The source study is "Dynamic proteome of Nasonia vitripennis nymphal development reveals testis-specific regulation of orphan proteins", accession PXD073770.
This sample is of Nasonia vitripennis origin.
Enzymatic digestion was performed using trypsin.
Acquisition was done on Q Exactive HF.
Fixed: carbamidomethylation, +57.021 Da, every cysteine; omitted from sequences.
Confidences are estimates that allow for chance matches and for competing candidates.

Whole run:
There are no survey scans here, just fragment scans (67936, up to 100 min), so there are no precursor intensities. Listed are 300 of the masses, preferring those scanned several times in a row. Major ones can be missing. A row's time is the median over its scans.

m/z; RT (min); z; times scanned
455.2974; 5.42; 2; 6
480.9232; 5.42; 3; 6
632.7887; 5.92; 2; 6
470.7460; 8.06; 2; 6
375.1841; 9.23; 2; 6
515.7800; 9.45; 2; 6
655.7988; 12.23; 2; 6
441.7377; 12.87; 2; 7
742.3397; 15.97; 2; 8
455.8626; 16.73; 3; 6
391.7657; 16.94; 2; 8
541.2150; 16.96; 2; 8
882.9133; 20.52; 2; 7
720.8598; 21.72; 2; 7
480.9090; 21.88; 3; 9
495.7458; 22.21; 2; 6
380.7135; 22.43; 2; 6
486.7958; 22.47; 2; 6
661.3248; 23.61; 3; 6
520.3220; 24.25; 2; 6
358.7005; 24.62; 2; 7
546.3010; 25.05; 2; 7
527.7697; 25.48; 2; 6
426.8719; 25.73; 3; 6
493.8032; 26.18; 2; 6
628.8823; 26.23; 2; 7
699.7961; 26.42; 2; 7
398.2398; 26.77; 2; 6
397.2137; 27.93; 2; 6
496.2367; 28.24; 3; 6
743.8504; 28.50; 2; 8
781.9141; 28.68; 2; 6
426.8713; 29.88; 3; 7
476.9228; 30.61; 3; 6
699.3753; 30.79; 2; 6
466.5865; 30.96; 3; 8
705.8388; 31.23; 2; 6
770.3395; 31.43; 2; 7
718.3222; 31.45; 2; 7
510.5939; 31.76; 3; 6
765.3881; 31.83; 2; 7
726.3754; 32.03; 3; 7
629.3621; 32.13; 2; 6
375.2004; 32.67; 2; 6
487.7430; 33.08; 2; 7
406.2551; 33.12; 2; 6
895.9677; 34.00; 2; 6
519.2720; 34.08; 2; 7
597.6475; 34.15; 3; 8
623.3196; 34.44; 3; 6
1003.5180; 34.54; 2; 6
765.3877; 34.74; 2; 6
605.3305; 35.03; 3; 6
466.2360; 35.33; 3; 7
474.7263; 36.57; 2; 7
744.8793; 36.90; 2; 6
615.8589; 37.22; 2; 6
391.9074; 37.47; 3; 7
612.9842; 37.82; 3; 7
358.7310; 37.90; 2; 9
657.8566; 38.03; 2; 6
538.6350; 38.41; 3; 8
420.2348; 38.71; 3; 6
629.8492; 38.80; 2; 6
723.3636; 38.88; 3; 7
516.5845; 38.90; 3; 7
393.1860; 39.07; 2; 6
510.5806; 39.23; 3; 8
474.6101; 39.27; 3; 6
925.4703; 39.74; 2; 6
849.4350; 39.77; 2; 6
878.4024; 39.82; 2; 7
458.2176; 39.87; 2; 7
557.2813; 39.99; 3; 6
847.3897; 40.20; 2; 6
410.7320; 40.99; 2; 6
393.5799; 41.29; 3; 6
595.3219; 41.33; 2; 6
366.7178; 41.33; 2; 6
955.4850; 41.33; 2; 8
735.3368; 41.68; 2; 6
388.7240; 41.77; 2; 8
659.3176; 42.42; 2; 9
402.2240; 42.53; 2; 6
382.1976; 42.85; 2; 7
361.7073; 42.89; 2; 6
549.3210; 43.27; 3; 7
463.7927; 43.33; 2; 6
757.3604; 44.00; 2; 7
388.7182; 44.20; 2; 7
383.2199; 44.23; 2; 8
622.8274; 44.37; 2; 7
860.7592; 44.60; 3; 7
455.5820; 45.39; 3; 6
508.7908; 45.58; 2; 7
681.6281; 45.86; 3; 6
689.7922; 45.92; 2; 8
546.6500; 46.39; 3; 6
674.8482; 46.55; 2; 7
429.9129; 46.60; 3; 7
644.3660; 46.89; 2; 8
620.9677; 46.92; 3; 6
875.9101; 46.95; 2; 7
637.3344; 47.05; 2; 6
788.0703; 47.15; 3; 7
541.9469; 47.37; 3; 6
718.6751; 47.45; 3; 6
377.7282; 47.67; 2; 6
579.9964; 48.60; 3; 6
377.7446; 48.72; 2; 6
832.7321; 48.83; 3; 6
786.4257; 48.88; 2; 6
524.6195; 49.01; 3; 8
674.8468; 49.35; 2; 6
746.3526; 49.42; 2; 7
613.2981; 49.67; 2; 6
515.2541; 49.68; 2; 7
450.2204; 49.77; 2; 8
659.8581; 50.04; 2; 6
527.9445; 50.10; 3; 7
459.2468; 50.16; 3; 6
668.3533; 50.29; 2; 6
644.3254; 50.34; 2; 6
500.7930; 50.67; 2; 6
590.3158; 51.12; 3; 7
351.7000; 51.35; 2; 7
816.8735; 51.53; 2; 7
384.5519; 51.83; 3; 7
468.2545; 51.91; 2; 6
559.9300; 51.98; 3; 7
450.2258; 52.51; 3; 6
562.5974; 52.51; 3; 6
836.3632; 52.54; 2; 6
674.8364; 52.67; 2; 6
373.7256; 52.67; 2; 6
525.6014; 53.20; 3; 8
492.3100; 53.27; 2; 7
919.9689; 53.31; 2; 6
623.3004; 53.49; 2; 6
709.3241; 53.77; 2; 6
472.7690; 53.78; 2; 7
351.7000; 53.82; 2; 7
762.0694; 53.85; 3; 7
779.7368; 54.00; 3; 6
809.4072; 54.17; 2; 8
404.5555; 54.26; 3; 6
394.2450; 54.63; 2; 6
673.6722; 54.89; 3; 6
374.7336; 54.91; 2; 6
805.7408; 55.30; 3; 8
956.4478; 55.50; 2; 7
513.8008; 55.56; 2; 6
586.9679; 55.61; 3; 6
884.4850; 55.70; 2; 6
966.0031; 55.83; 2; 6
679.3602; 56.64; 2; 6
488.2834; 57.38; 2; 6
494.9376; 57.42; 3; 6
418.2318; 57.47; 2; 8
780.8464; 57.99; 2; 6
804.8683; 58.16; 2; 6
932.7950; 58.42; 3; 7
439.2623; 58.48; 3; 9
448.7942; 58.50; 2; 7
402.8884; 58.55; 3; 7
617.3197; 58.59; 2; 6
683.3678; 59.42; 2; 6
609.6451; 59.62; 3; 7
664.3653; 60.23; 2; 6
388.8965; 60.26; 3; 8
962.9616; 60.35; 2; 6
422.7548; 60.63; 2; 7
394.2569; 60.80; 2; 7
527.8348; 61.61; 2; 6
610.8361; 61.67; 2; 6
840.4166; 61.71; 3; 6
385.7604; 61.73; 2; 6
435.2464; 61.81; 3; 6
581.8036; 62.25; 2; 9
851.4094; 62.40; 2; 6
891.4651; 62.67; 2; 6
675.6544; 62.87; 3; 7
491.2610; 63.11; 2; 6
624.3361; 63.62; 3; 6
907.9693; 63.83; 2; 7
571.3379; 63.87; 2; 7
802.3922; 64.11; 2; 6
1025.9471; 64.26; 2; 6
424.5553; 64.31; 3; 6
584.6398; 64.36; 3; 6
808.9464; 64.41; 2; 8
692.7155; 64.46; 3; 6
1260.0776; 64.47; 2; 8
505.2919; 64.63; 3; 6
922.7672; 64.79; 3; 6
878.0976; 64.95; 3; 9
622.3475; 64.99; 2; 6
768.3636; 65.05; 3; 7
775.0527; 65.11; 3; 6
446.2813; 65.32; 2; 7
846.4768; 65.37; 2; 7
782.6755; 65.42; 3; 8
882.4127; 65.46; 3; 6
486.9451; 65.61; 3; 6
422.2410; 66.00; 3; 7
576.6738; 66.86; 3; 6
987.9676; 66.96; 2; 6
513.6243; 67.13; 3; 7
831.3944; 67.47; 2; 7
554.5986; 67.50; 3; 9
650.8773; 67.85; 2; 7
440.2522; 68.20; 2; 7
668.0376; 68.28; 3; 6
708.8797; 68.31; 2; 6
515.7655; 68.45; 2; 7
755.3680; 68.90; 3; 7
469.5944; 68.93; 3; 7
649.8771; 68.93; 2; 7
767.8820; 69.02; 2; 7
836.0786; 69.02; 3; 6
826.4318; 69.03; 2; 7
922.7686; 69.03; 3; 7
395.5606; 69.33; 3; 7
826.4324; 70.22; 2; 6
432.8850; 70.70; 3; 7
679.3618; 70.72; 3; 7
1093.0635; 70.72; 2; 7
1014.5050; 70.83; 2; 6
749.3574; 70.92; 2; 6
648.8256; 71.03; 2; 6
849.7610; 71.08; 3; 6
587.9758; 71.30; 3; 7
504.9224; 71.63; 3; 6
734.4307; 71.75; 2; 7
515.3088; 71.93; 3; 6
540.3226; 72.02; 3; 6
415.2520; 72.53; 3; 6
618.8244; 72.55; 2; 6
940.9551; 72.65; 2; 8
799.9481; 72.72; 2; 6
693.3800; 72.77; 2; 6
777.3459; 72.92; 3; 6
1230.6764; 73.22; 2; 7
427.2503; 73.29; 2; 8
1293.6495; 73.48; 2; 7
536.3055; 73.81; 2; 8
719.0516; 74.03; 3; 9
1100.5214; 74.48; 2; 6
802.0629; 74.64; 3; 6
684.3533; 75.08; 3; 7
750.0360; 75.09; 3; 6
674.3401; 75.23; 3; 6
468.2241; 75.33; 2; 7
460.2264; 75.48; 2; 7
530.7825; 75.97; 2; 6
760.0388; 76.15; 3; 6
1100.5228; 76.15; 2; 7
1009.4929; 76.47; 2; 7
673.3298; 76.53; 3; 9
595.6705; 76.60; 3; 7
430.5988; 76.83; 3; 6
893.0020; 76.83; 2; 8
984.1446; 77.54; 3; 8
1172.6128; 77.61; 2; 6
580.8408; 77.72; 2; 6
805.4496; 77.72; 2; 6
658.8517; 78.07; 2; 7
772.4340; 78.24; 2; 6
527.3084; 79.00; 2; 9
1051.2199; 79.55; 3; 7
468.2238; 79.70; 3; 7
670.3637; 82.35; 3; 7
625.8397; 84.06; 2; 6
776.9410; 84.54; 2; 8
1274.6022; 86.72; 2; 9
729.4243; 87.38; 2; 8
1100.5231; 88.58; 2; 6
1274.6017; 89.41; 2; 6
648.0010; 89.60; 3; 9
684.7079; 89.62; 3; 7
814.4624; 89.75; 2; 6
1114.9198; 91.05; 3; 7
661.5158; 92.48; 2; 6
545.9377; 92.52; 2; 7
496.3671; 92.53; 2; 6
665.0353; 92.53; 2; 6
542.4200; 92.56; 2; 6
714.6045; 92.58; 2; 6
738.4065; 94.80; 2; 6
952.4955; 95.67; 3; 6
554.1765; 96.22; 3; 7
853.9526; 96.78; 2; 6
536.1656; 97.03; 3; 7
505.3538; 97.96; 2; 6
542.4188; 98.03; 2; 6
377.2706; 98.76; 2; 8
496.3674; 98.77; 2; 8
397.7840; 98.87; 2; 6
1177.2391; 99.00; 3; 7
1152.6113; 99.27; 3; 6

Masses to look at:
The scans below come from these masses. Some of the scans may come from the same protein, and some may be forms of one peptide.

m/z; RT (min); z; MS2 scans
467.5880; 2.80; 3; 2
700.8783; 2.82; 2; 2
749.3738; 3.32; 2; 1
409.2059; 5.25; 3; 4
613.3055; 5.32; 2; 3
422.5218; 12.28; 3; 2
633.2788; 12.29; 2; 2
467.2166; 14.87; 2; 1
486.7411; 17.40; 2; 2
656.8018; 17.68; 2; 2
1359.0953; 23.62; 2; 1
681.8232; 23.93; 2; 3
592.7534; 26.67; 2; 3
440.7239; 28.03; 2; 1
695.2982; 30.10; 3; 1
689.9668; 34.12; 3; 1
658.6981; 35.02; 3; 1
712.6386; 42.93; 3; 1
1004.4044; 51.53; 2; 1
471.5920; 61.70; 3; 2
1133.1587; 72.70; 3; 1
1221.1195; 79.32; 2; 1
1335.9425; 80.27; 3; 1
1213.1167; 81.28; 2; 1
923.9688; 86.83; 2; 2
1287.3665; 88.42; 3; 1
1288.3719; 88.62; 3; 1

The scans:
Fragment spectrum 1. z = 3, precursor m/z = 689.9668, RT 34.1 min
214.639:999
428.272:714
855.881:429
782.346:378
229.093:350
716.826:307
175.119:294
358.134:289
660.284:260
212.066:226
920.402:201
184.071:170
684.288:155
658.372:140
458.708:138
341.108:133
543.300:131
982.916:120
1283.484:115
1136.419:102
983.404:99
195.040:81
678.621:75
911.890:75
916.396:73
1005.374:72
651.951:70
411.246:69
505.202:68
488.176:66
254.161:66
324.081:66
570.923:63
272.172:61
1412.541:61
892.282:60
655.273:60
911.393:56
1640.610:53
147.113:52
Match: NNEFMLCKDEEDDPRR, high
From: NADH dehydrogenase [ubiquinone] 1 alpha subcomplex subunit 8 (A0A7M6UM80)
Ion assignments: y1 175.119; y3 428.272; y3^2+ 214.639; y4 543.300; y7^2+ 458.708; y10^2+ 660.284; y11^2+ 716.826; y12^2+ 782.346; y13^2+ 855.881; y13^3+ 570.923; y14^2+ 920.402; y15^3+ 651.951; b2 229.093; b3 358.134; b4 505.202; b13 1640.610; y3-NH3 411.246; y14-H2O^2+ 911.393; y14-NH3^2+ 911.890; b2-NH3 212.066; b3-NH3 341.108; b4-NH3 488.176; precursor-NH3^3+ 684.288; int(PR) 254.161

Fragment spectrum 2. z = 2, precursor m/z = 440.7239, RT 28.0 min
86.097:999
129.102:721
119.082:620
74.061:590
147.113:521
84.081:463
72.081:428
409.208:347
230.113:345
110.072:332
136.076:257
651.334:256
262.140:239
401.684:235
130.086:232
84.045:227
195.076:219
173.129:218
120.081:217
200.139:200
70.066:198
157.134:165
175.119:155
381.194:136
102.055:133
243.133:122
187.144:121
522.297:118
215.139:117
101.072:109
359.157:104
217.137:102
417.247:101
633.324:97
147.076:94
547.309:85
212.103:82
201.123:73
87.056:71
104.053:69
Match: TQEIFDK, high
From: NADH dehydrogenase [ubiquinone] 1 alpha subcomplex subunit 8 (A0A7M6UM80)
Ion assignments: y1 147.113; y2 262.140; y3 409.208; y4 522.297; y5 651.334; b2 230.113; b3 359.157; y1-H2O 129.102; y1-NH3 130.086; y5-H2O 633.324; y6-H2O^2+ 381.194; b2-H2O 212.103; a1 74.061; int(EI-CO) 215.139; int(EI) 243.133; immonium E-H2O 84.045; immonium K-NH3 84.081; immonium L/I 86.097; immonium Q 101.072; immonium E 102.055; immonium F 120.081

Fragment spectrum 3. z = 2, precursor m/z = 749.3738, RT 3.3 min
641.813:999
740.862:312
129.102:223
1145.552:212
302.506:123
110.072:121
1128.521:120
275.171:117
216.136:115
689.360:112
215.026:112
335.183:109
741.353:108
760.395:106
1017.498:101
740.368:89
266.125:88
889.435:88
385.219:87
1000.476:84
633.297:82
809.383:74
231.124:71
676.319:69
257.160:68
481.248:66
Match: SKHQQEAGQTQQK, high
From: Hyaluronan/mRNA-binding protein domain-containing protein (A0A7M7QJ52)
Ion assignments: y2 275.171; y6 689.360; y7 760.395; y8 889.435; y9 1017.498; y10 1145.552; y11^2+ 641.813; b2 216.136; b4 481.248; b7 809.383; b12^2+ 676.319; y1-H2O 129.102; y2-H2O 257.160; y3-H2O 385.219; y9-NH3 1000.476; y10-NH3 1128.521; y11-NH3^2+ 633.297; b3-H2O 335.183; precursor-H2O^2+ 740.368; precursor-NH3^2+ 740.862; int(HQ) 266.125; immonium H 110.072

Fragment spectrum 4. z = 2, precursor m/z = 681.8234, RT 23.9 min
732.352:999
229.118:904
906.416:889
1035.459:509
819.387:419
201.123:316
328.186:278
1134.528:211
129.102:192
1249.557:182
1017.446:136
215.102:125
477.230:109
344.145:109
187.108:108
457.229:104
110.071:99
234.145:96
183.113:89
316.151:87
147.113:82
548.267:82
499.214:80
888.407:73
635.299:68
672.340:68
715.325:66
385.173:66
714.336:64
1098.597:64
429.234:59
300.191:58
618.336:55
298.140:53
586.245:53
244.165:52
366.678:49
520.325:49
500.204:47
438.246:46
Match: IDVESSPSANESK, high
From: Hyaluronan/mRNA-binding protein domain-containing protein (A0A7M7QJ52)
Ion assignments: y1 147.113; y2 234.145; y4 477.230; y5 548.267; y6 635.299; y7 732.352; y7^2+ 366.678; y8 819.387; y9 906.416; y10 1035.459; y11 1134.528; y12 1249.557; b2 229.118; b3 328.186; b4 457.229; y1-H2O 129.102; y7-H2O 714.336; y7-NH3 715.325; y9-H2O 888.407; y10-H2O 1017.446; a2 201.123; a3 300.191; a4 429.234; int(DV-CO) 187.108; int(DV) 215.102; int(VES-H2O) 298.140; int(VES) 316.151; int(DVE) 344.145; int(PSANE) 499.214; int(PSANES) 586.245

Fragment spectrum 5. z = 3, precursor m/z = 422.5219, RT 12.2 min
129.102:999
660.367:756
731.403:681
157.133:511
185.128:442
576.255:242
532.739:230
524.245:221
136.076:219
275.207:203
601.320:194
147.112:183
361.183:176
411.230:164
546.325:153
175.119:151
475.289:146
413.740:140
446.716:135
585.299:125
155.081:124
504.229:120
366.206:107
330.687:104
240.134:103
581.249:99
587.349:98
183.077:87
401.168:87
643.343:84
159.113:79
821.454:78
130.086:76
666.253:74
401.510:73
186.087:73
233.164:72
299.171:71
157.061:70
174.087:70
Match: NSGDRPDYGER, high
From: Hyaluronan/mRNA-binding protein domain-containing protein (A0A7M7QJ52)
Ion assignments: y1 175.119; y3 361.183; y4 524.245; y7^2+ 446.716; y8^2+ 504.229; y9^2+ 532.739; y10^2+ 576.255; a2 174.087; immonium Y 136.076

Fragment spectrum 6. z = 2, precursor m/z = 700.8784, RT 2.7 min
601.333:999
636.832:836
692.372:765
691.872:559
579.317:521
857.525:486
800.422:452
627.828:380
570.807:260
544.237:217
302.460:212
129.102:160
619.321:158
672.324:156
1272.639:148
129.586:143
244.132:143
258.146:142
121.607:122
Match: KDQGDKKPTQQK, high
From: Hyaluronan/mRNA-binding protein domain-containing protein (A0A7M7QJ52)
Ion assignments: y5 601.333; y7 857.525; y10^2+ 579.317; y11 1272.639; y11^2+ 636.832; b2 244.132; b5 544.237; b6 672.324; b7 800.422; b11^2+ 627.828; y1-H2O 129.102; y2-NH3 258.146; y10-NH3^2+ 570.807; b11-NH3^2+ 619.321; precursor-H2O^2+ 691.872; precursor-NH3^2+ 692.372

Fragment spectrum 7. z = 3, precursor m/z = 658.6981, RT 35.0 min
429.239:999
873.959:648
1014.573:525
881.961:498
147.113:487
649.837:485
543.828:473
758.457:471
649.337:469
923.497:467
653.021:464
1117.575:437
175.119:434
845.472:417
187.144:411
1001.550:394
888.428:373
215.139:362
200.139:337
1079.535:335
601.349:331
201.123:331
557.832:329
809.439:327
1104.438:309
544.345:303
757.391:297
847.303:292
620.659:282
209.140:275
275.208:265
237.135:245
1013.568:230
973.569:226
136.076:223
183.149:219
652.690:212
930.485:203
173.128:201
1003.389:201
Match: unknown

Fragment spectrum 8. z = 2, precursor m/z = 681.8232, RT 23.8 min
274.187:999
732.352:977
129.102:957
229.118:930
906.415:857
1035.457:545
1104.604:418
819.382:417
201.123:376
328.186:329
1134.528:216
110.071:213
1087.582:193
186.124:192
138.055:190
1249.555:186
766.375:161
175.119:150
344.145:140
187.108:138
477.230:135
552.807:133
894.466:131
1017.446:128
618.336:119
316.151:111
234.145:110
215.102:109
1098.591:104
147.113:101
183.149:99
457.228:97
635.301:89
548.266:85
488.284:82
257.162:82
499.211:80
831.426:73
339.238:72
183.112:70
Same precursor as scan 4 and at about the same time. The peaks in common include scan 4's y5, y6, y7, y8, y9, y10, y11 and y12.
Match: IDVESSPSANESK, high
From: Hyaluronan/mRNA-binding protein domain-containing protein (A0A7M7QJ52)
Ion assignments: y1 147.113; y2 234.145; y4 477.230; y5 548.266; y6 635.301; y7 732.352; y8 819.382; y9 906.415; y10 1035.457; y11 1134.528; y12 1249.555; b2 229.118; b3 328.186; b4 457.228; y1-H2O 129.102; y10-H2O 1017.446; a2 201.123; int(DV-CO) 187.108; int(DV) 215.102; int(VES) 316.151; int(DVE) 344.145; int(PSANE) 499.211

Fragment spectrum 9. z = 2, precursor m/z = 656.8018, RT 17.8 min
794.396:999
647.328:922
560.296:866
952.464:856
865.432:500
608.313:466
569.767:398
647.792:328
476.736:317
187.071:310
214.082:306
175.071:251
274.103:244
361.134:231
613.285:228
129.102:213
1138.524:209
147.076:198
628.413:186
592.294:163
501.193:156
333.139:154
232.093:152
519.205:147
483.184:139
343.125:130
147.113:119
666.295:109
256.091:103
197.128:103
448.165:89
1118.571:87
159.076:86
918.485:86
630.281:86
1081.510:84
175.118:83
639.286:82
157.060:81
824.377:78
Match: SSGESAFSPCRK, high
From: NADH dehydrogenase [ubiquinone] 1 alpha subcomplex subunit 8 (A0A7M6UM80)
Ion assignments: y1 147.113; y4 560.296; y5 647.328; y6 794.396; y7 865.432; y8 952.464; y8^2+ 476.736; y9 1081.510; y10 1138.524; y10^2+ 569.767; y11^2+ 613.285; b2 175.071; b3 232.093; b4 361.134; b5 448.165; b6 519.205; y1-H2O 129.102; b2-H2O 157.060; b3-H2O 214.082; b4-H2O 343.125; b6-H2O 501.193; a2 147.076; a4 333.139; precursor-H2O^2+ 647.792; int(SA) 159.076; int(GE) 187.071; int(SGE-H2O) 256.091; int(SGE) 274.103

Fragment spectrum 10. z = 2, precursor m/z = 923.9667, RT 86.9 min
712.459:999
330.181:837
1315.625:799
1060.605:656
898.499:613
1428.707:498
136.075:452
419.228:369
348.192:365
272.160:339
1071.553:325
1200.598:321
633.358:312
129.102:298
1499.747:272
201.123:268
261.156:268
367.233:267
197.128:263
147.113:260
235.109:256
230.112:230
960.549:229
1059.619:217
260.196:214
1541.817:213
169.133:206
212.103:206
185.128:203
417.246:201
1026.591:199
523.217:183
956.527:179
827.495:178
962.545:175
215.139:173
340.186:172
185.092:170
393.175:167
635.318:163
Match: FSLALDEDEDPLEILK, high
From: Hyaluronan/mRNA-binding protein domain-containing protein (A0A7M7QJ52)
Ion assignments: y1 147.113; y2 260.196; y6 712.459; y8 956.527; y9 1071.553; y10 1200.598; y11 1315.625; y12 1428.707; y13 1499.747; b2 235.109; b3 348.192; b4 419.228; y1-H2O 129.102; b3-H2O 330.181; int(LA) 185.128; int(SL) 201.123; int(SLA) 272.160; int(PLE) 340.186

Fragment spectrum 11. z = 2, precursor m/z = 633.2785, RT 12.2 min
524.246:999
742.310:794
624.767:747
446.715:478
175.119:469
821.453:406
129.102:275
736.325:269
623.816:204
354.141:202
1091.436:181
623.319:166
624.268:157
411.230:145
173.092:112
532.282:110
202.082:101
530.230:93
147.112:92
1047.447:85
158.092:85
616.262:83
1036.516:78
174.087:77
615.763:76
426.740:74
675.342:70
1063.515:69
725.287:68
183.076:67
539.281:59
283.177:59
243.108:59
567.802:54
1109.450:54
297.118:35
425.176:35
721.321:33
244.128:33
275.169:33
Same neutral mass as scan 5, in a different charge state and at about the same time. Shared peaks include that scan's y1, y4 and y7^2+.
Match: NSGDRPDYGER, high
From: Hyaluronan/mRNA-binding protein domain-containing protein (A0A7M7QJ52)
Ion assignments: y1 175.119; y4 524.246; y6 736.325; y7^2+ 446.715; b2 202.082; b5 530.230; b7 742.310; b10 1091.436; y1-NH3 158.092; y9-NH3 1047.447; b7-NH3 725.287; a2 174.087; precursor-H2O^2+ 624.268; precursor-NH3^2+ 624.767

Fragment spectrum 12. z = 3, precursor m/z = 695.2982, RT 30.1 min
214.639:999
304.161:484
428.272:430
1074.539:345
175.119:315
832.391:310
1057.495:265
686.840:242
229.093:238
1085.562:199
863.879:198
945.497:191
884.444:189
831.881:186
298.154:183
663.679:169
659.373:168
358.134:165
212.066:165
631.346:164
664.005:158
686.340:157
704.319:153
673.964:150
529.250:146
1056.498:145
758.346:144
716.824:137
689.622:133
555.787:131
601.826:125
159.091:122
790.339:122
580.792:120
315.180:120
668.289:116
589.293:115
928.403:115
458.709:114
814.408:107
Compared with scan 1, the neutral mass is about 15.99 Da heavier. The peaks in common include that scan's b2, b3, y1, y3, y3^2+, y7^2+ and y11^2+. Shifted by that mass, divided by the ion's charge: that scan's y12^2+ to 790.339, y13^2+ to 863.879, y14^2+ to 928.403.
Match: NNEFM[Oxidation]LCKDEEDDPRR, fairly high
From: NADH dehydrogenase [ubiquinone] 1 alpha subcomplex subunit 8 (A0A7M6UM80)
Ion assignments: y1 175.119; y3 428.272; y3^2+ 214.639; y7^2+ 458.709; y11^2+ 716.824; y12^2+ 790.339; y13^2+ 863.879; y14^2+ 928.403; b2 229.093; b3 358.134; y12-CH4SO^2+ 758.346; y13-CH4SO^2+ 831.881; b2-NH3 212.066; precursor-CH4SO^3+ 673.964; precursor-NH3^3+ 689.622

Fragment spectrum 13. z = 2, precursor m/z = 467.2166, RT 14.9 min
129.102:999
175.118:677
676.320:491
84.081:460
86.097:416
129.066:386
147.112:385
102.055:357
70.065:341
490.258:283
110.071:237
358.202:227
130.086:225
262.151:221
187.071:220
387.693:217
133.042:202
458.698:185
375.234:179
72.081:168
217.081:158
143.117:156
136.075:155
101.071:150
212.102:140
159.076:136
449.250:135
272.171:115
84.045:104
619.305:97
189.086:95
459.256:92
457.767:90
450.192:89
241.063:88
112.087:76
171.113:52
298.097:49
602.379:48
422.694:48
Match: AGEGEDLSR, high
From: Hyaluronan/mRNA-binding protein domain-containing protein (A0A7M7QJ52)
Ion assignments: y1 175.118; y2 262.151; y3 375.234; y4 490.258; y5 619.305; y6 676.320; b2 129.066; y3-NH3 358.202; y8-H2O^2+ 422.694; a2 101.071; precursor-NH3^2+ 458.698; immonium E-H2O 84.045; immonium L/I 86.097; immonium E 102.055; immonium R-NH3 112.087

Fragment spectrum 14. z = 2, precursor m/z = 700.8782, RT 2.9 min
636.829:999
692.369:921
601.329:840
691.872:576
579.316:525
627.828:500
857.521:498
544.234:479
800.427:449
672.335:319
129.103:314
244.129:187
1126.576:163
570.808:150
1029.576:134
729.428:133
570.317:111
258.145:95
Same precursor as scan 6 and at about the same time. Recurring here: that scan's b5, b6, b7, b11^2+, y5, y7, y10^2+ and y11^2+.
Match: KDQGDKKPTQQK, high
From: Hyaluronan/mRNA-binding protein domain-containing protein (A0A7M7QJ52)
Ion assignments: y5 601.329; y6 729.428; y7 857.521; y9 1029.576; y10^2+ 579.316; y11^2+ 636.829; b2 244.129; b5 544.234; b6 672.335; b7 800.427; b10 1126.576; b11^2+ 627.828; y1-H2O 129.103; y2-NH3 258.145; y10-H2O^2+ 570.317; y10-NH3^2+ 570.808; precursor-H2O^2+ 691.872; precursor-NH3^2+ 692.369

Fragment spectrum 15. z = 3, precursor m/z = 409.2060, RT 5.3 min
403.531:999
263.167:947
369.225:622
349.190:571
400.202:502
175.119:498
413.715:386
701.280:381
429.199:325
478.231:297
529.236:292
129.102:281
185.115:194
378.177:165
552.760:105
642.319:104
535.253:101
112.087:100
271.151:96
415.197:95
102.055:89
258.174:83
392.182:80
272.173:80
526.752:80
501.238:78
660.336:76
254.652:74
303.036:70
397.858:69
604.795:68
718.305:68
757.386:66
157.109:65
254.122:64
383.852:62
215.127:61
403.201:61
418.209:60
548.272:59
Match: NREEGDRPPR, high
From: Hyaluronan/mRNA-binding protein domain-containing protein (A0A7M7QJ52)
Ion assignments: y1 175.119; y2 272.173; y3 369.225; y3^2+ 185.115; y4^2+ 263.167; y6^2+ 349.190; y7^2+ 413.715; y8^2+ 478.231; b2 271.151; b4 529.236; b6 701.280; b7^2+ 429.199; y1-H2O 157.109; y4-NH3^2+ 254.652; b2-NH3 254.122; a4 501.238; precursor-H2O^3+ 403.201; precursor-NH3^3+ 403.531; immonium E 102.055; immonium R-NH3 112.087

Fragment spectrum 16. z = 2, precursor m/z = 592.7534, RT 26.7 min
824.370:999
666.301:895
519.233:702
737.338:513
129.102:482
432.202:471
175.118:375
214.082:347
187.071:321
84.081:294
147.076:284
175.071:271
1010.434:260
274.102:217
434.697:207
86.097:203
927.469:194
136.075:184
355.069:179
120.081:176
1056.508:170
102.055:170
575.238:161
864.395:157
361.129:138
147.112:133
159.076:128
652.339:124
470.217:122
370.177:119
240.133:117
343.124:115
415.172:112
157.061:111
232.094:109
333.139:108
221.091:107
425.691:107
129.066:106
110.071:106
Compared with scan 9, the neutral mass is about 128.10 Da lighter. The peaks in common include that scan's b2 and b3. Moved by the same mass: that scan's y4 to 432.202 (y3 here), y5 to 519.233 (y4 here), y6 to 666.301 (y5 here), y7 to 737.338 (y6 here), y8 to 824.370 (y7 here).
Match: SSGESAFSPCR, high
From: NADH dehydrogenase [ubiquinone] 1 alpha subcomplex subunit 8 (A0A7M6UM80)
Ion assignments: y1 175.118; y3 432.202; y4 519.233; y5 666.301; y6 737.338; y7 824.370; y9 1010.434; b2 175.071; b3 232.094; y3-NH3 415.172; b2-H2O 157.061; b3-H2O 214.082; b4-H2O 343.124; a2 147.076; int(SA) 159.076; int(GE) 187.071; int(SGE) 274.102; immonium E 102.055; immonium F 120.081

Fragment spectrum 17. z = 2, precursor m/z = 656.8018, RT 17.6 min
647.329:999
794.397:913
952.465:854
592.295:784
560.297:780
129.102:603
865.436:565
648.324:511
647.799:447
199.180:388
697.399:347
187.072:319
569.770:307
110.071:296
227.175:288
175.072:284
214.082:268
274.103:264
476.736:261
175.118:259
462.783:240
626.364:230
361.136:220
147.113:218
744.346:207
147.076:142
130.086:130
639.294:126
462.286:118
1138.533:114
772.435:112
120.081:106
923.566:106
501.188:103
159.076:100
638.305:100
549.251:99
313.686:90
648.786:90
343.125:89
The same precursor as scan 9 and at about the same time. Shared peaks include scan 9's y4, y5, y6, y7, y8, y8^2+, y10 and y10^2+.
Match: SSGESAFSPCRK, high
From: NADH dehydrogenase [ubiquinone] 1 alpha subcomplex subunit 8 (A0A7M6UM80)
Ion assignments: y1 147.113; y4 560.297; y5 647.329; y6 794.397; y7 865.436; y8 952.465; y8^2+ 476.736; y10 1138.533; y10^2+ 569.770; b2 175.072; b4 361.136; y1-H2O 129.102; y1-NH3 130.086; b3-H2O 214.082; b4-H2O 343.125; b6-H2O 501.188; a2 147.076; precursor-H2O^2+ 647.799; int(SA) 159.076; int(GE) 187.072; int(SGE) 274.103; immonium F 120.081

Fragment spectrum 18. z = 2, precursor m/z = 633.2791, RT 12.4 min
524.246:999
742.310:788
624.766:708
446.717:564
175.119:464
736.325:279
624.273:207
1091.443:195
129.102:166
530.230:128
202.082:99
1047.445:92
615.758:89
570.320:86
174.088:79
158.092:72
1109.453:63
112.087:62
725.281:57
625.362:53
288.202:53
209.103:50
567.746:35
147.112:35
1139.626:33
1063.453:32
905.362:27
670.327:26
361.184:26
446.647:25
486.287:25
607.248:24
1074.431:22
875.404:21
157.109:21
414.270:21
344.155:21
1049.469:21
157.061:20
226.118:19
Same neutral mass as scan 5, in a different charge state and at about the same time. The peaks in common include scan 5's y1, y3, y4 and y7^2+.
Match: NSGDRPDYGER, high
From: Hyaluronan/mRNA-binding protein domain-containing protein (A0A7M7QJ52)
Ion assignments: y1 175.119; y3 361.184; y4 524.246; y6 736.325; y7^2+ 446.717; b2 202.082; b5 530.230; b7 742.310; b10 1091.443; y1-H2O 157.109; y1-NH3 158.092; y3-NH3 344.155; y7-NH3 875.404; y9-NH3 1047.445; y10-NH3^2+ 567.746; b7-NH3 725.281; a2 174.088; precursor-H2O^2+ 624.273; precursor-NH3^2+ 624.766; immonium R-NH3 112.087

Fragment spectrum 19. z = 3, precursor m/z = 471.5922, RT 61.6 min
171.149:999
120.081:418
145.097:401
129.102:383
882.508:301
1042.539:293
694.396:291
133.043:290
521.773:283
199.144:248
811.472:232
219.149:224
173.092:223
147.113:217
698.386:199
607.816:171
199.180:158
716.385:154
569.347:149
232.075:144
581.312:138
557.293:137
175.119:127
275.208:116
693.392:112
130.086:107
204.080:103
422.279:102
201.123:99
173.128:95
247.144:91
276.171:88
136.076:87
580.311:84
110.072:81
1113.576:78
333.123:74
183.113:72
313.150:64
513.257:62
Match: VVTACALEFFKK, high
From: NADH dehydrogenase [ubiquinone] 1 alpha subcomplex subunit 8 (A0A7M6UM80)
Ion assignments: y1 147.113; y2 275.208; y3 422.279; y4 569.347; y5 698.386; y6 811.472; y7 882.508; y8 1042.539; y8^2+ 521.773; y9 1113.576; y9^2+ 557.293; y10^2+ 607.816; b2 199.144; y1-H2O 129.102; y1-NH3 130.086; a2 171.149; int(TA-CO) 145.097; int(TA) 173.092; int(VT-CO) 173.128; int(VT-H2O) 183.113; int(VT) 201.123; int(AC-CO) 204.080; int(AC) 232.075; int(FK) 276.171; int(TAC) 333.123; immonium F 120.081; immonium C(cam) 133.043

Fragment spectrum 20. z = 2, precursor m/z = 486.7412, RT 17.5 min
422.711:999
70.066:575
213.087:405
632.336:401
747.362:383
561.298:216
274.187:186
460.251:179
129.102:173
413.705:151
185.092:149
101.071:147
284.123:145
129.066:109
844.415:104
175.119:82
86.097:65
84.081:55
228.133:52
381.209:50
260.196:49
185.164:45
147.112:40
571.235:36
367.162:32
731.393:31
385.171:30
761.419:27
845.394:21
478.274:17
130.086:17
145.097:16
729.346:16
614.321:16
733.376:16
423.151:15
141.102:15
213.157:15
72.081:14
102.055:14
Match: GAPDATGEVR, high
From: Hyaluronan/mRNA-binding protein domain-containing protein (A0A7M7QJ52)
Ion assignments: y1 175.119; y2 274.187; y4 460.251; y5 561.298; y6 632.336; y7 747.362; y8 844.415; y8^2+ 422.711; b2 129.066; y6-H2O 614.321; y7-H2O 729.346; y8-H2O^2+ 413.705; a2 101.071; int(PD-CO) 185.092; int(PD) 213.087; int(APD) 284.123; int(PDAT) 385.171; int(PDATGE) 571.235; immonium P 70.066; immonium V 72.081; immonium E 102.055

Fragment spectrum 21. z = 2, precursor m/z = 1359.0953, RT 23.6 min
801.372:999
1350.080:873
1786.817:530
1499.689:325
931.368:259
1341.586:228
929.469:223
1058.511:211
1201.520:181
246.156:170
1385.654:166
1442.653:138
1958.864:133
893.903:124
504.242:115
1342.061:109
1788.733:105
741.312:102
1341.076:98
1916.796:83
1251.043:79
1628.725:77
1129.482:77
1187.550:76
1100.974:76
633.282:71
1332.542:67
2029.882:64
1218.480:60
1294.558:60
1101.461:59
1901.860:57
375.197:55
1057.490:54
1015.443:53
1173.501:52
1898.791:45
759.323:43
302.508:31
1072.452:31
Match: ESVGSGGNAGDGTEGGPTEEKPAEEEAR, high
From: Hyaluronan/mRNA-binding protein domain-containing protein (A0A7M7QJ52)
Ion assignments: y2 246.156; y3 375.197; y4 504.242; y5 633.282; y7 801.372; y8 929.469; y9 1058.511; y10 1187.550; y12 1385.654; y13 1442.653; y14 1499.689; y15 1628.725; y17 1786.817; y17^2+ 893.903; y18 1901.860; y19 1958.864; y20 2029.882; y20^2+ 1015.443; y21^2+ 1072.452; y22^2+ 1100.974; y23^2+ 1129.482; y25^2+ 1201.520; y26^2+ 1251.043; y27^2+ 1294.558; b9 759.323; b11 931.368; b14 1218.480; b16 1332.542; b20 1788.733; b21 1916.796; b9-H2O 741.312; b21-H2O 1898.791; precursor-H2O^2+ 1350.080

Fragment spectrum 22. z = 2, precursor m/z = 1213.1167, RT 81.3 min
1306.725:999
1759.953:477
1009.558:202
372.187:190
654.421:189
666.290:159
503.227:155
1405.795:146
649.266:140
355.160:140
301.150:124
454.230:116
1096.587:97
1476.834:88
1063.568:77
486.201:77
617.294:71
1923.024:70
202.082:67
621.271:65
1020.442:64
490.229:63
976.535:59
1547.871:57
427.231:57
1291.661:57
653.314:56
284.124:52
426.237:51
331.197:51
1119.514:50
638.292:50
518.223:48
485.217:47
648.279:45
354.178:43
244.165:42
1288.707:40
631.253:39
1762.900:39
Match: SNVAMYPDAAVPLSPEEPLLSPK, high
From: NADH dehydrogenase [ubiquinone] 1 alpha subcomplex subunit 8 (A0A7M6UM80)
Ion assignments: y2 244.165; y3 331.197; y6 654.421; y9 1009.558; y10 1096.587; y12 1306.725; y13 1405.795; y14 1476.834; y15 1547.871; y17 1759.953; y18 1923.024; b2 202.082; b3 301.150; b4 372.187; b5 503.227; b6 666.290; b10 1020.442; b11 1119.514; y12-H2O 1288.707; b3-NH3 284.124; b4-H2O 354.178; b4-NH3 355.160; b5-H2O 485.217; b5-NH3 486.201; b6-H2O 648.279; b6-NH3 649.266; a6 638.292; int(PDAAV) 454.230; int(PLSPEE) 653.314

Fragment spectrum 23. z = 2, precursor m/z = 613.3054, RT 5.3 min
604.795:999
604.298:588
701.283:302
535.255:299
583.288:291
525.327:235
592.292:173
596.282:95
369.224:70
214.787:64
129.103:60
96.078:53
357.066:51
Match: NREEGDRPPR, low
From: Hyaluronan/mRNA-binding protein domain-containing protein (A0A7M7QJ52), if the peptide is right
Ion assignments: y3 369.224; y4 525.327; b6 701.283; precursor-H2O^2+ 604.298; precursor-NH3^2+ 604.795

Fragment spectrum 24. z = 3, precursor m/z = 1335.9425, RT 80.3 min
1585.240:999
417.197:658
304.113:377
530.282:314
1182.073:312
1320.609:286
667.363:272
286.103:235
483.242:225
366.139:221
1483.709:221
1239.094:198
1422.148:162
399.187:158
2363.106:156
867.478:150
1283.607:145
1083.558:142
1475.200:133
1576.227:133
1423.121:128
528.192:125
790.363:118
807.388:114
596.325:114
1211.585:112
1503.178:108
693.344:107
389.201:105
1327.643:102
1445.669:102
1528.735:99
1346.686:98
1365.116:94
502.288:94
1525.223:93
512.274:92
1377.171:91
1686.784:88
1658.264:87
Match: not identified

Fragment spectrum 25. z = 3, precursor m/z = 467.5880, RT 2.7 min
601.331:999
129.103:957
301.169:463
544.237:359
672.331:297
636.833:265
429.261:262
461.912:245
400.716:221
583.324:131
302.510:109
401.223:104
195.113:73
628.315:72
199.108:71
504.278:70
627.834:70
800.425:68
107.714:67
The same neutral mass as scan 6, at another charge and at about the same time. Shared peaks include that scan's b5, b6, b7, y5 and y11^2+.
Match: KDQGDKKPTQQK, high
From: Hyaluronan/mRNA-binding protein domain-containing protein (A0A7M7QJ52)
Ion assignments: y4 504.278; y5 601.331; y5^2+ 301.169; y7^2+ 429.261; y11^2+ 636.833; b5 544.237; b6 672.331; b7 800.425; b7^2+ 400.716; y1-H2O 129.103; y5-H2O 583.324; y11-NH3^2+ 628.315; precursor-NH3^3+ 461.912; int(PT) 199.108

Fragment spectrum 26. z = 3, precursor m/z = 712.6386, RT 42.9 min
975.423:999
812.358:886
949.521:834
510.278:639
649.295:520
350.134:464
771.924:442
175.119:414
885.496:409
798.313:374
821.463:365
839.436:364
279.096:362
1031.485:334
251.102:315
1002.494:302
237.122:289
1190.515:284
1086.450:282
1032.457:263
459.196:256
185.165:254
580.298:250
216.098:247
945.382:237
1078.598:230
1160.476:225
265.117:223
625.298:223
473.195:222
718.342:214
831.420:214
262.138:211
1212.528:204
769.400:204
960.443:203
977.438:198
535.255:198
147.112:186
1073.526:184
Match: KHCQDEFSQYYNCIDK picked at isotope +1, high
From: NADH dehydrogenase [ubiquinone] 1 alpha subcomplex subunit 8 (A0A7M6UM80)
Ion assignments: y1 147.112; y2 262.138; y4 535.255; y5 649.295; y6 812.358; y7 975.423; y9 1190.515; b6 798.313; b7 945.382; b7^2+ 473.195; b9 1160.476; y8-NH3 1086.450

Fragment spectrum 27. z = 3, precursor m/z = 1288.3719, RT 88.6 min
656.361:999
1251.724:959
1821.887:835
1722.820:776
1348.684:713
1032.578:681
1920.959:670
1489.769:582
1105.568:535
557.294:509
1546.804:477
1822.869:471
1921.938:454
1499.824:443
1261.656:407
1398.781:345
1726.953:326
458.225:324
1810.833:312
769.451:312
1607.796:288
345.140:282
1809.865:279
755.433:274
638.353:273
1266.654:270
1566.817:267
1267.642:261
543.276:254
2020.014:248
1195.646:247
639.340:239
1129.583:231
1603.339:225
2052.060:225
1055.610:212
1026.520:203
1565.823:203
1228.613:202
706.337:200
Match: VVTENIILPNDNELNVQEVNLTFPVLQAAAFHLGK picked at isotope +3, low / VVTENIILPNDN[Deamidated]ELNVQEVNLTFPVLQAAAFHLGK picked at isotope +2, very low / VVTENIILPNDNELN[Deamidated]VQEVNLTFPVLQAAAFHLGK picked at isotope +2, very low / VVTENIILPN[Deamidated]DNELNVQEVNLTFPVLQAAAFHLGK picked at isotope +2, very low
Deamidation and a 13C precursor both add about 1 Da.
From: NADH dehydrogenase [ubiquinone] 1 alpha subcomplex subunit 8 (A0A7M6UM80)
Ion assignments, taking the likeliest candidate: y10 1055.610; y12 1251.724; y13 1398.781; y14 1499.824; y16 1726.953; y27^2+ 1489.769; b5 543.276; b6 656.361; b7 769.451; b6-H2O 638.353; b6-NH3 639.340; b14-H2O 1546.804; int(TEN) 345.140; int(TENI) 458.225

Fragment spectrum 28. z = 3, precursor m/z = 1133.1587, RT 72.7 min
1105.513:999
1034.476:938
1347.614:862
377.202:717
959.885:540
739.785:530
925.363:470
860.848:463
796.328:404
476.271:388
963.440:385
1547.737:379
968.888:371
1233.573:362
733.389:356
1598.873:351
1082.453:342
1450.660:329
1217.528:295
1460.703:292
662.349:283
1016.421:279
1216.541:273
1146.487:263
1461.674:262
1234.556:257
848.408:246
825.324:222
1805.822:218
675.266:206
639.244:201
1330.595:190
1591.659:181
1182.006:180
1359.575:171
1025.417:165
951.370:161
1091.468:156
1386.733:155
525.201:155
Match: DGAGSHNWGTHNDEIEESLNQAADDAWVTEK picked at isotope +1, high
From: Hyaluronan/mRNA-binding protein domain-containing protein (A0A7M7QJ52)
Ion assignments: y3 377.202; y4 476.271; y5 662.349; y6 733.389; y7 848.408; y8 963.440; y9 1034.476; y10 1105.513; y11 1233.573; y12 1347.614; y13 1460.703; y14 1547.737; y16 1805.822; b6 525.201; b7 639.244; b8 825.324; b13^2+ 675.266; b14^2+ 739.785; b15 1591.659; b15^2+ 796.328; b16^2+ 860.848; b17^2+ 925.363; b18^2+ 968.888; b19^2+ 1025.417; b20^2+ 1082.453; b21^2+ 1146.487; b22^2+ 1182.006; b23^2+ 1217.528; y11-NH3 1216.541; y12-NH3 1330.595; b18-H2O^2+ 959.885; b19-H2O^2+ 1016.421

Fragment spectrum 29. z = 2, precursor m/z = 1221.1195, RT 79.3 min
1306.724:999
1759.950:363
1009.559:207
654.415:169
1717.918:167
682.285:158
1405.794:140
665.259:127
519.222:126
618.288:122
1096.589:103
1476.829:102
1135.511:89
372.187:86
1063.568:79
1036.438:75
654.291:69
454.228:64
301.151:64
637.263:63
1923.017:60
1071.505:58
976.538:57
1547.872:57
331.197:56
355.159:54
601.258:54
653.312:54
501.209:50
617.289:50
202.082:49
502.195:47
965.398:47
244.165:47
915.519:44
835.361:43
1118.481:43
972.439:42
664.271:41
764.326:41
Against scan 22, the neutral mass is about 16.01 Da heavier. Shared peaks include that scan's y9, y10, y12, y13, y14, y15, y17 and y18. Shifted by that mass: that scan's b5 to 519.222, b6 to 682.285, b10 to 1036.438, b11 to 1135.511.
Match: SNVAM[Oxidation]YPDAAVPLSPEEPLLSPK, high
From: NADH dehydrogenase [ubiquinone] 1 alpha subcomplex subunit 8 (A0A7M6UM80)
Ion assignments: y2 244.165; y3 331.197; y6 654.415; y9 1009.559; y10 1096.589; y12 1306.724; y13 1405.794; y14 1476.829; y15 1547.872; y17 1759.950; y18 1923.017; b2 202.082; b3 301.151; b4 372.187; b5 519.222; b6 682.285; b9 965.398; b10 1036.438; b11 1135.511; b4-NH3 355.159; b5-H2O 501.209; b5-NH3 502.195; b6-CH4SO 618.288; b6-H2O 664.271; b6-NH3 665.259; b10-CH4SO 972.439; b11-CH4SO 1071.505; b11-NH3 1118.481; a6 654.291; int(PDAAV) 454.228; int(PLSPEE) 653.312

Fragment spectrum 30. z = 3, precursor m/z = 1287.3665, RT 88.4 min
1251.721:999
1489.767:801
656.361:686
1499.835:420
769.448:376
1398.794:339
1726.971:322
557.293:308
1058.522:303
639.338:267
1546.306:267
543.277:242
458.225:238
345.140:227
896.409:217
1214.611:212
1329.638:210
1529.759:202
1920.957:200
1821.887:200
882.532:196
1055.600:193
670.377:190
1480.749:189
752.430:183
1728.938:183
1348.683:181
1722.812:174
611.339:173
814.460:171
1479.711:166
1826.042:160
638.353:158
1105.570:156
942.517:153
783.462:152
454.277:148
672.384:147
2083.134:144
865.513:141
Match: VVTENIILPNDNELNVQEVNLTFPVLQAAAFHLGK, fairly high
From: NADH dehydrogenase [ubiquinone] 1 alpha subcomplex subunit 8 (A0A7M6UM80)
Ion assignments: y4 454.277; y6 672.384; y8 814.460; y9 942.517; y10 1055.600; y12 1251.721; y13 1398.794; y14 1499.835; y16 1726.971; y17 1826.042; y19 2083.134; y27^2+ 1489.767; y28^2+ 1546.306; b5 543.277; b6 656.361; b7 769.448; b8 882.532; y27-H2O^2+ 1480.749; b6-H2O 638.353; b6-NH3 639.338; b7-NH3 752.430; b8-NH3 865.513; int(TEN) 345.140; int(TENI) 458.225

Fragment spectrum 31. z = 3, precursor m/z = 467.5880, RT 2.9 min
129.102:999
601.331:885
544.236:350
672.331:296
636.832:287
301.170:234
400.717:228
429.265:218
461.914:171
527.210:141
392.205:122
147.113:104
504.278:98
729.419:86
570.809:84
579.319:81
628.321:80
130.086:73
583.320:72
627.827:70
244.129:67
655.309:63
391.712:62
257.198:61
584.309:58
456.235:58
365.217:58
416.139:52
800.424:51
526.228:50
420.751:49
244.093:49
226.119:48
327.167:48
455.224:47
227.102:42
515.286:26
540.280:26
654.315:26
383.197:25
The same precursor as scan 25 and at about the same time. Recurring here: scan 25's b6, b7, b7^2+, y4, y5, y5^2+, y7^2+ and y11^2+.
Match: KDQGDKKPTQQK, high
From: Hyaluronan/mRNA-binding protein domain-containing protein (A0A7M7QJ52)
Ion assignments: y1 147.113; y4 504.278; y5 601.331; y5^2+ 301.170; y6 729.419; y6^2+ 365.217; y7^2+ 429.265; y9^2+ 515.286; y10^2+ 579.319; y11^2+ 636.832; b2 244.129; b5 544.236; b6 672.331; b7 800.424; b7^2+ 400.717; b11^2+ 627.827; y1-H2O 129.102; y1-NH3 130.086; y5-H2O 583.320; y5-NH3 584.309; y7-NH3^2+ 420.751; y10-NH3^2+ 570.809; y11-NH3^2+ 628.321; b2-H2O 226.119; b2-NH3 227.102; b5-H2O 526.228; b5-NH3 527.210; b6-H2O 654.315; b6-NH3 655.309; b7-H2O^2+ 391.712; b7-NH3^2+ 392.205; precursor-NH3^3+ 461.914; int(DQ) 244.093; int(KK) 257.198; int(PTQ) 327.167; int(DQGD) 416.139; int(PTQQ) 455.224

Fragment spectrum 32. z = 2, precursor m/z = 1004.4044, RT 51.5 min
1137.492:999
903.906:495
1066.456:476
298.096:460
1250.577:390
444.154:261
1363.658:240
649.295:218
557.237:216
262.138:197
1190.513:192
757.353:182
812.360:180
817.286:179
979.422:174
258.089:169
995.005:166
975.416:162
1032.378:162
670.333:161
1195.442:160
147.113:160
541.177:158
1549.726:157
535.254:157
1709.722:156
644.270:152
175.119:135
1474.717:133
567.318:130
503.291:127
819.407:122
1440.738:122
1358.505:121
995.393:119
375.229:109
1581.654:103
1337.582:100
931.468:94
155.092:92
Match: HCQDEFSQYYNCIDK picked at isotope +1, high
From: NADH dehydrogenase [ubiquinone] 1 alpha subcomplex subunit 8 (A0A7M6UM80)
Ion assignments: y1 147.113; y2 262.138; y3 375.229; y4 535.254; y5 649.295; y6 812.360; y7 975.416; y9 1190.513; y10 1337.582; y12 1581.654; y13 1709.722; b2 298.096; b4 541.177; b6 817.286; b8 1032.378; b9 1195.442; b10 1358.505; b7-NH3^2+ 444.154; precursor-NH3^2+ 995.393

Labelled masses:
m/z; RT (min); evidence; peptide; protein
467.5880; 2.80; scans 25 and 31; KDQGDKKPTQQK; Hyaluronan/mRNA-binding protein domain-containing protein (A0A7M7QJ52)
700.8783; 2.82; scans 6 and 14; KDQGDKKPTQQK; Hyaluronan/mRNA-binding protein domain-containing protein (A0A7M7QJ52)
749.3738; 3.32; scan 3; SKHQQEAGQTQQK; Hyaluronan/mRNA-binding protein domain-containing protein (A0A7M7QJ52)
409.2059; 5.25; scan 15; NREEGDRPPR; Hyaluronan/mRNA-binding protein domain-containing protein (A0A7M7QJ52)
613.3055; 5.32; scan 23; NREEGDRPPR (uncertain); Hyaluronan/mRNA-binding protein domain-containing protein (A0A7M7QJ52), if the peptide is right
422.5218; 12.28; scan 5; NSGDRPDYGER; Hyaluronan/mRNA-binding protein domain-containing protein (A0A7M7QJ52)
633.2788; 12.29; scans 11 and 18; NSGDRPDYGER; Hyaluronan/mRNA-binding protein domain-containing protein (A0A7M7QJ52)
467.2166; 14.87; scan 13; AGEGEDLSR; Hyaluronan/mRNA-binding protein domain-containing protein (A0A7M7QJ52)
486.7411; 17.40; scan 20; GAPDATGEVR; Hyaluronan/mRNA-binding protein domain-containing protein (A0A7M7QJ52)
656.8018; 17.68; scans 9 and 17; SSGESAFSPCRK; NADH dehydrogenase [ubiquinone] 1 alpha subcomplex subunit 8 (A0A7M6UM80)
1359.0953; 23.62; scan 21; ESVGSGGNAGDGTEGGPTEEKPAEEEAR; Hyaluronan/mRNA-binding protein domain-containing protein (A0A7M7QJ52)
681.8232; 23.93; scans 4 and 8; IDVESSPSANESK; Hyaluronan/mRNA-binding protein domain-containing protein (A0A7M7QJ52)
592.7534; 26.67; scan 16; SSGESAFSPCR; NADH dehydrogenase [ubiquinone] 1 alpha subcomplex subunit 8 (A0A7M6UM80)
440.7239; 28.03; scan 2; TQEIFDK; NADH dehydrogenase [ubiquinone] 1 alpha subcomplex subunit 8 (A0A7M6UM80)
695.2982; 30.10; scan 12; NNEFM[Oxidation]LCKDEEDDPRR; NADH dehydrogenase [ubiquinone] 1 alpha subcomplex subunit 8 (A0A7M6UM80)
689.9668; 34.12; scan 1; NNEFMLCKDEEDDPRR; NADH dehydrogenase [ubiquinone] 1 alpha subcomplex subunit 8 (A0A7M6UM80)
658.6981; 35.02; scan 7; unlabelled; -
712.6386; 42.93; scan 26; KHCQDEFSQYYNCIDK picked at isotope +1; NADH dehydrogenase [ubiquinone] 1 alpha subcomplex subunit 8 (A0A7M6UM80)
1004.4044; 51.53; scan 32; HCQDEFSQYYNCIDK picked at isotope +1; NADH dehydrogenase [ubiquinone] 1 alpha subcomplex subunit 8 (A0A7M6UM80)
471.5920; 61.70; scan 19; VVTACALEFFKK; NADH dehydrogenase [ubiquinone] 1 alpha subcomplex subunit 8 (A0A7M6UM80)
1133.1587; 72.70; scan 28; DGAGSHNWGTHNDEIEESLNQAADDAWVTEK picked at isotope +1; Hyaluronan/mRNA-binding protein domain-containing protein (A0A7M7QJ52)
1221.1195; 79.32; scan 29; SNVAM[Oxidation]YPDAAVPLSPEEPLLSPK; NADH dehydrogenase [ubiquinone] 1 alpha subcomplex subunit 8 (A0A7M6UM80)
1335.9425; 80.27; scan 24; unlabelled; -
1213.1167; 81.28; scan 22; SNVAMYPDAAVPLSPEEPLLSPK; NADH dehydrogenase [ubiquinone] 1 alpha subcomplex subunit 8 (A0A7M6UM80)
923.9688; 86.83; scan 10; FSLALDEDEDPLEILK; Hyaluronan/mRNA-binding protein domain-containing protein (A0A7M7QJ52)
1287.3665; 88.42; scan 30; VVTENIILPNDNELNVQEVNLTFPVLQAAAFHLGK; NADH dehydrogenase [ubiquinone] 1 alpha subcomplex subunit 8 (A0A7M6UM80)
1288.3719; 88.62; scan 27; VVTENIILPNDNELNVQEVNLTFPVLQAAAFHLGK picked at isotope +3 (uncertain); NADH dehydrogenase [ubiquinone] 1 alpha subcomplex subunit 8 (A0A7M6UM80)

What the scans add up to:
- Scans 1, 2, 9, 12, 16, 17, 19, 22, 26, 27, 29, 30 and 32: 9 peptides of NADH dehydrogenase [ubiquinone] 1 alpha subcomplex subunit 8 (A0A7M6UM80). These scans cover residues 2-36, 42-57, 64-75, 78-112 and 143-165 of its 174 residues.
- Scans 3, 4, 5, 6, 8, 10, 11, 13, 14, 15, 18, 20, 21, 25, 28 and 31: 10 peptides of Hyaluronan/mRNA-binding protein domain-containing protein (A0A7M7QJ52). These scans cover residues 13-28, 49-61, 91-102, 124-133, 169-179, 237-308, 332-340 and 425-434 of its 462 residues. Scan 23 may belong here too.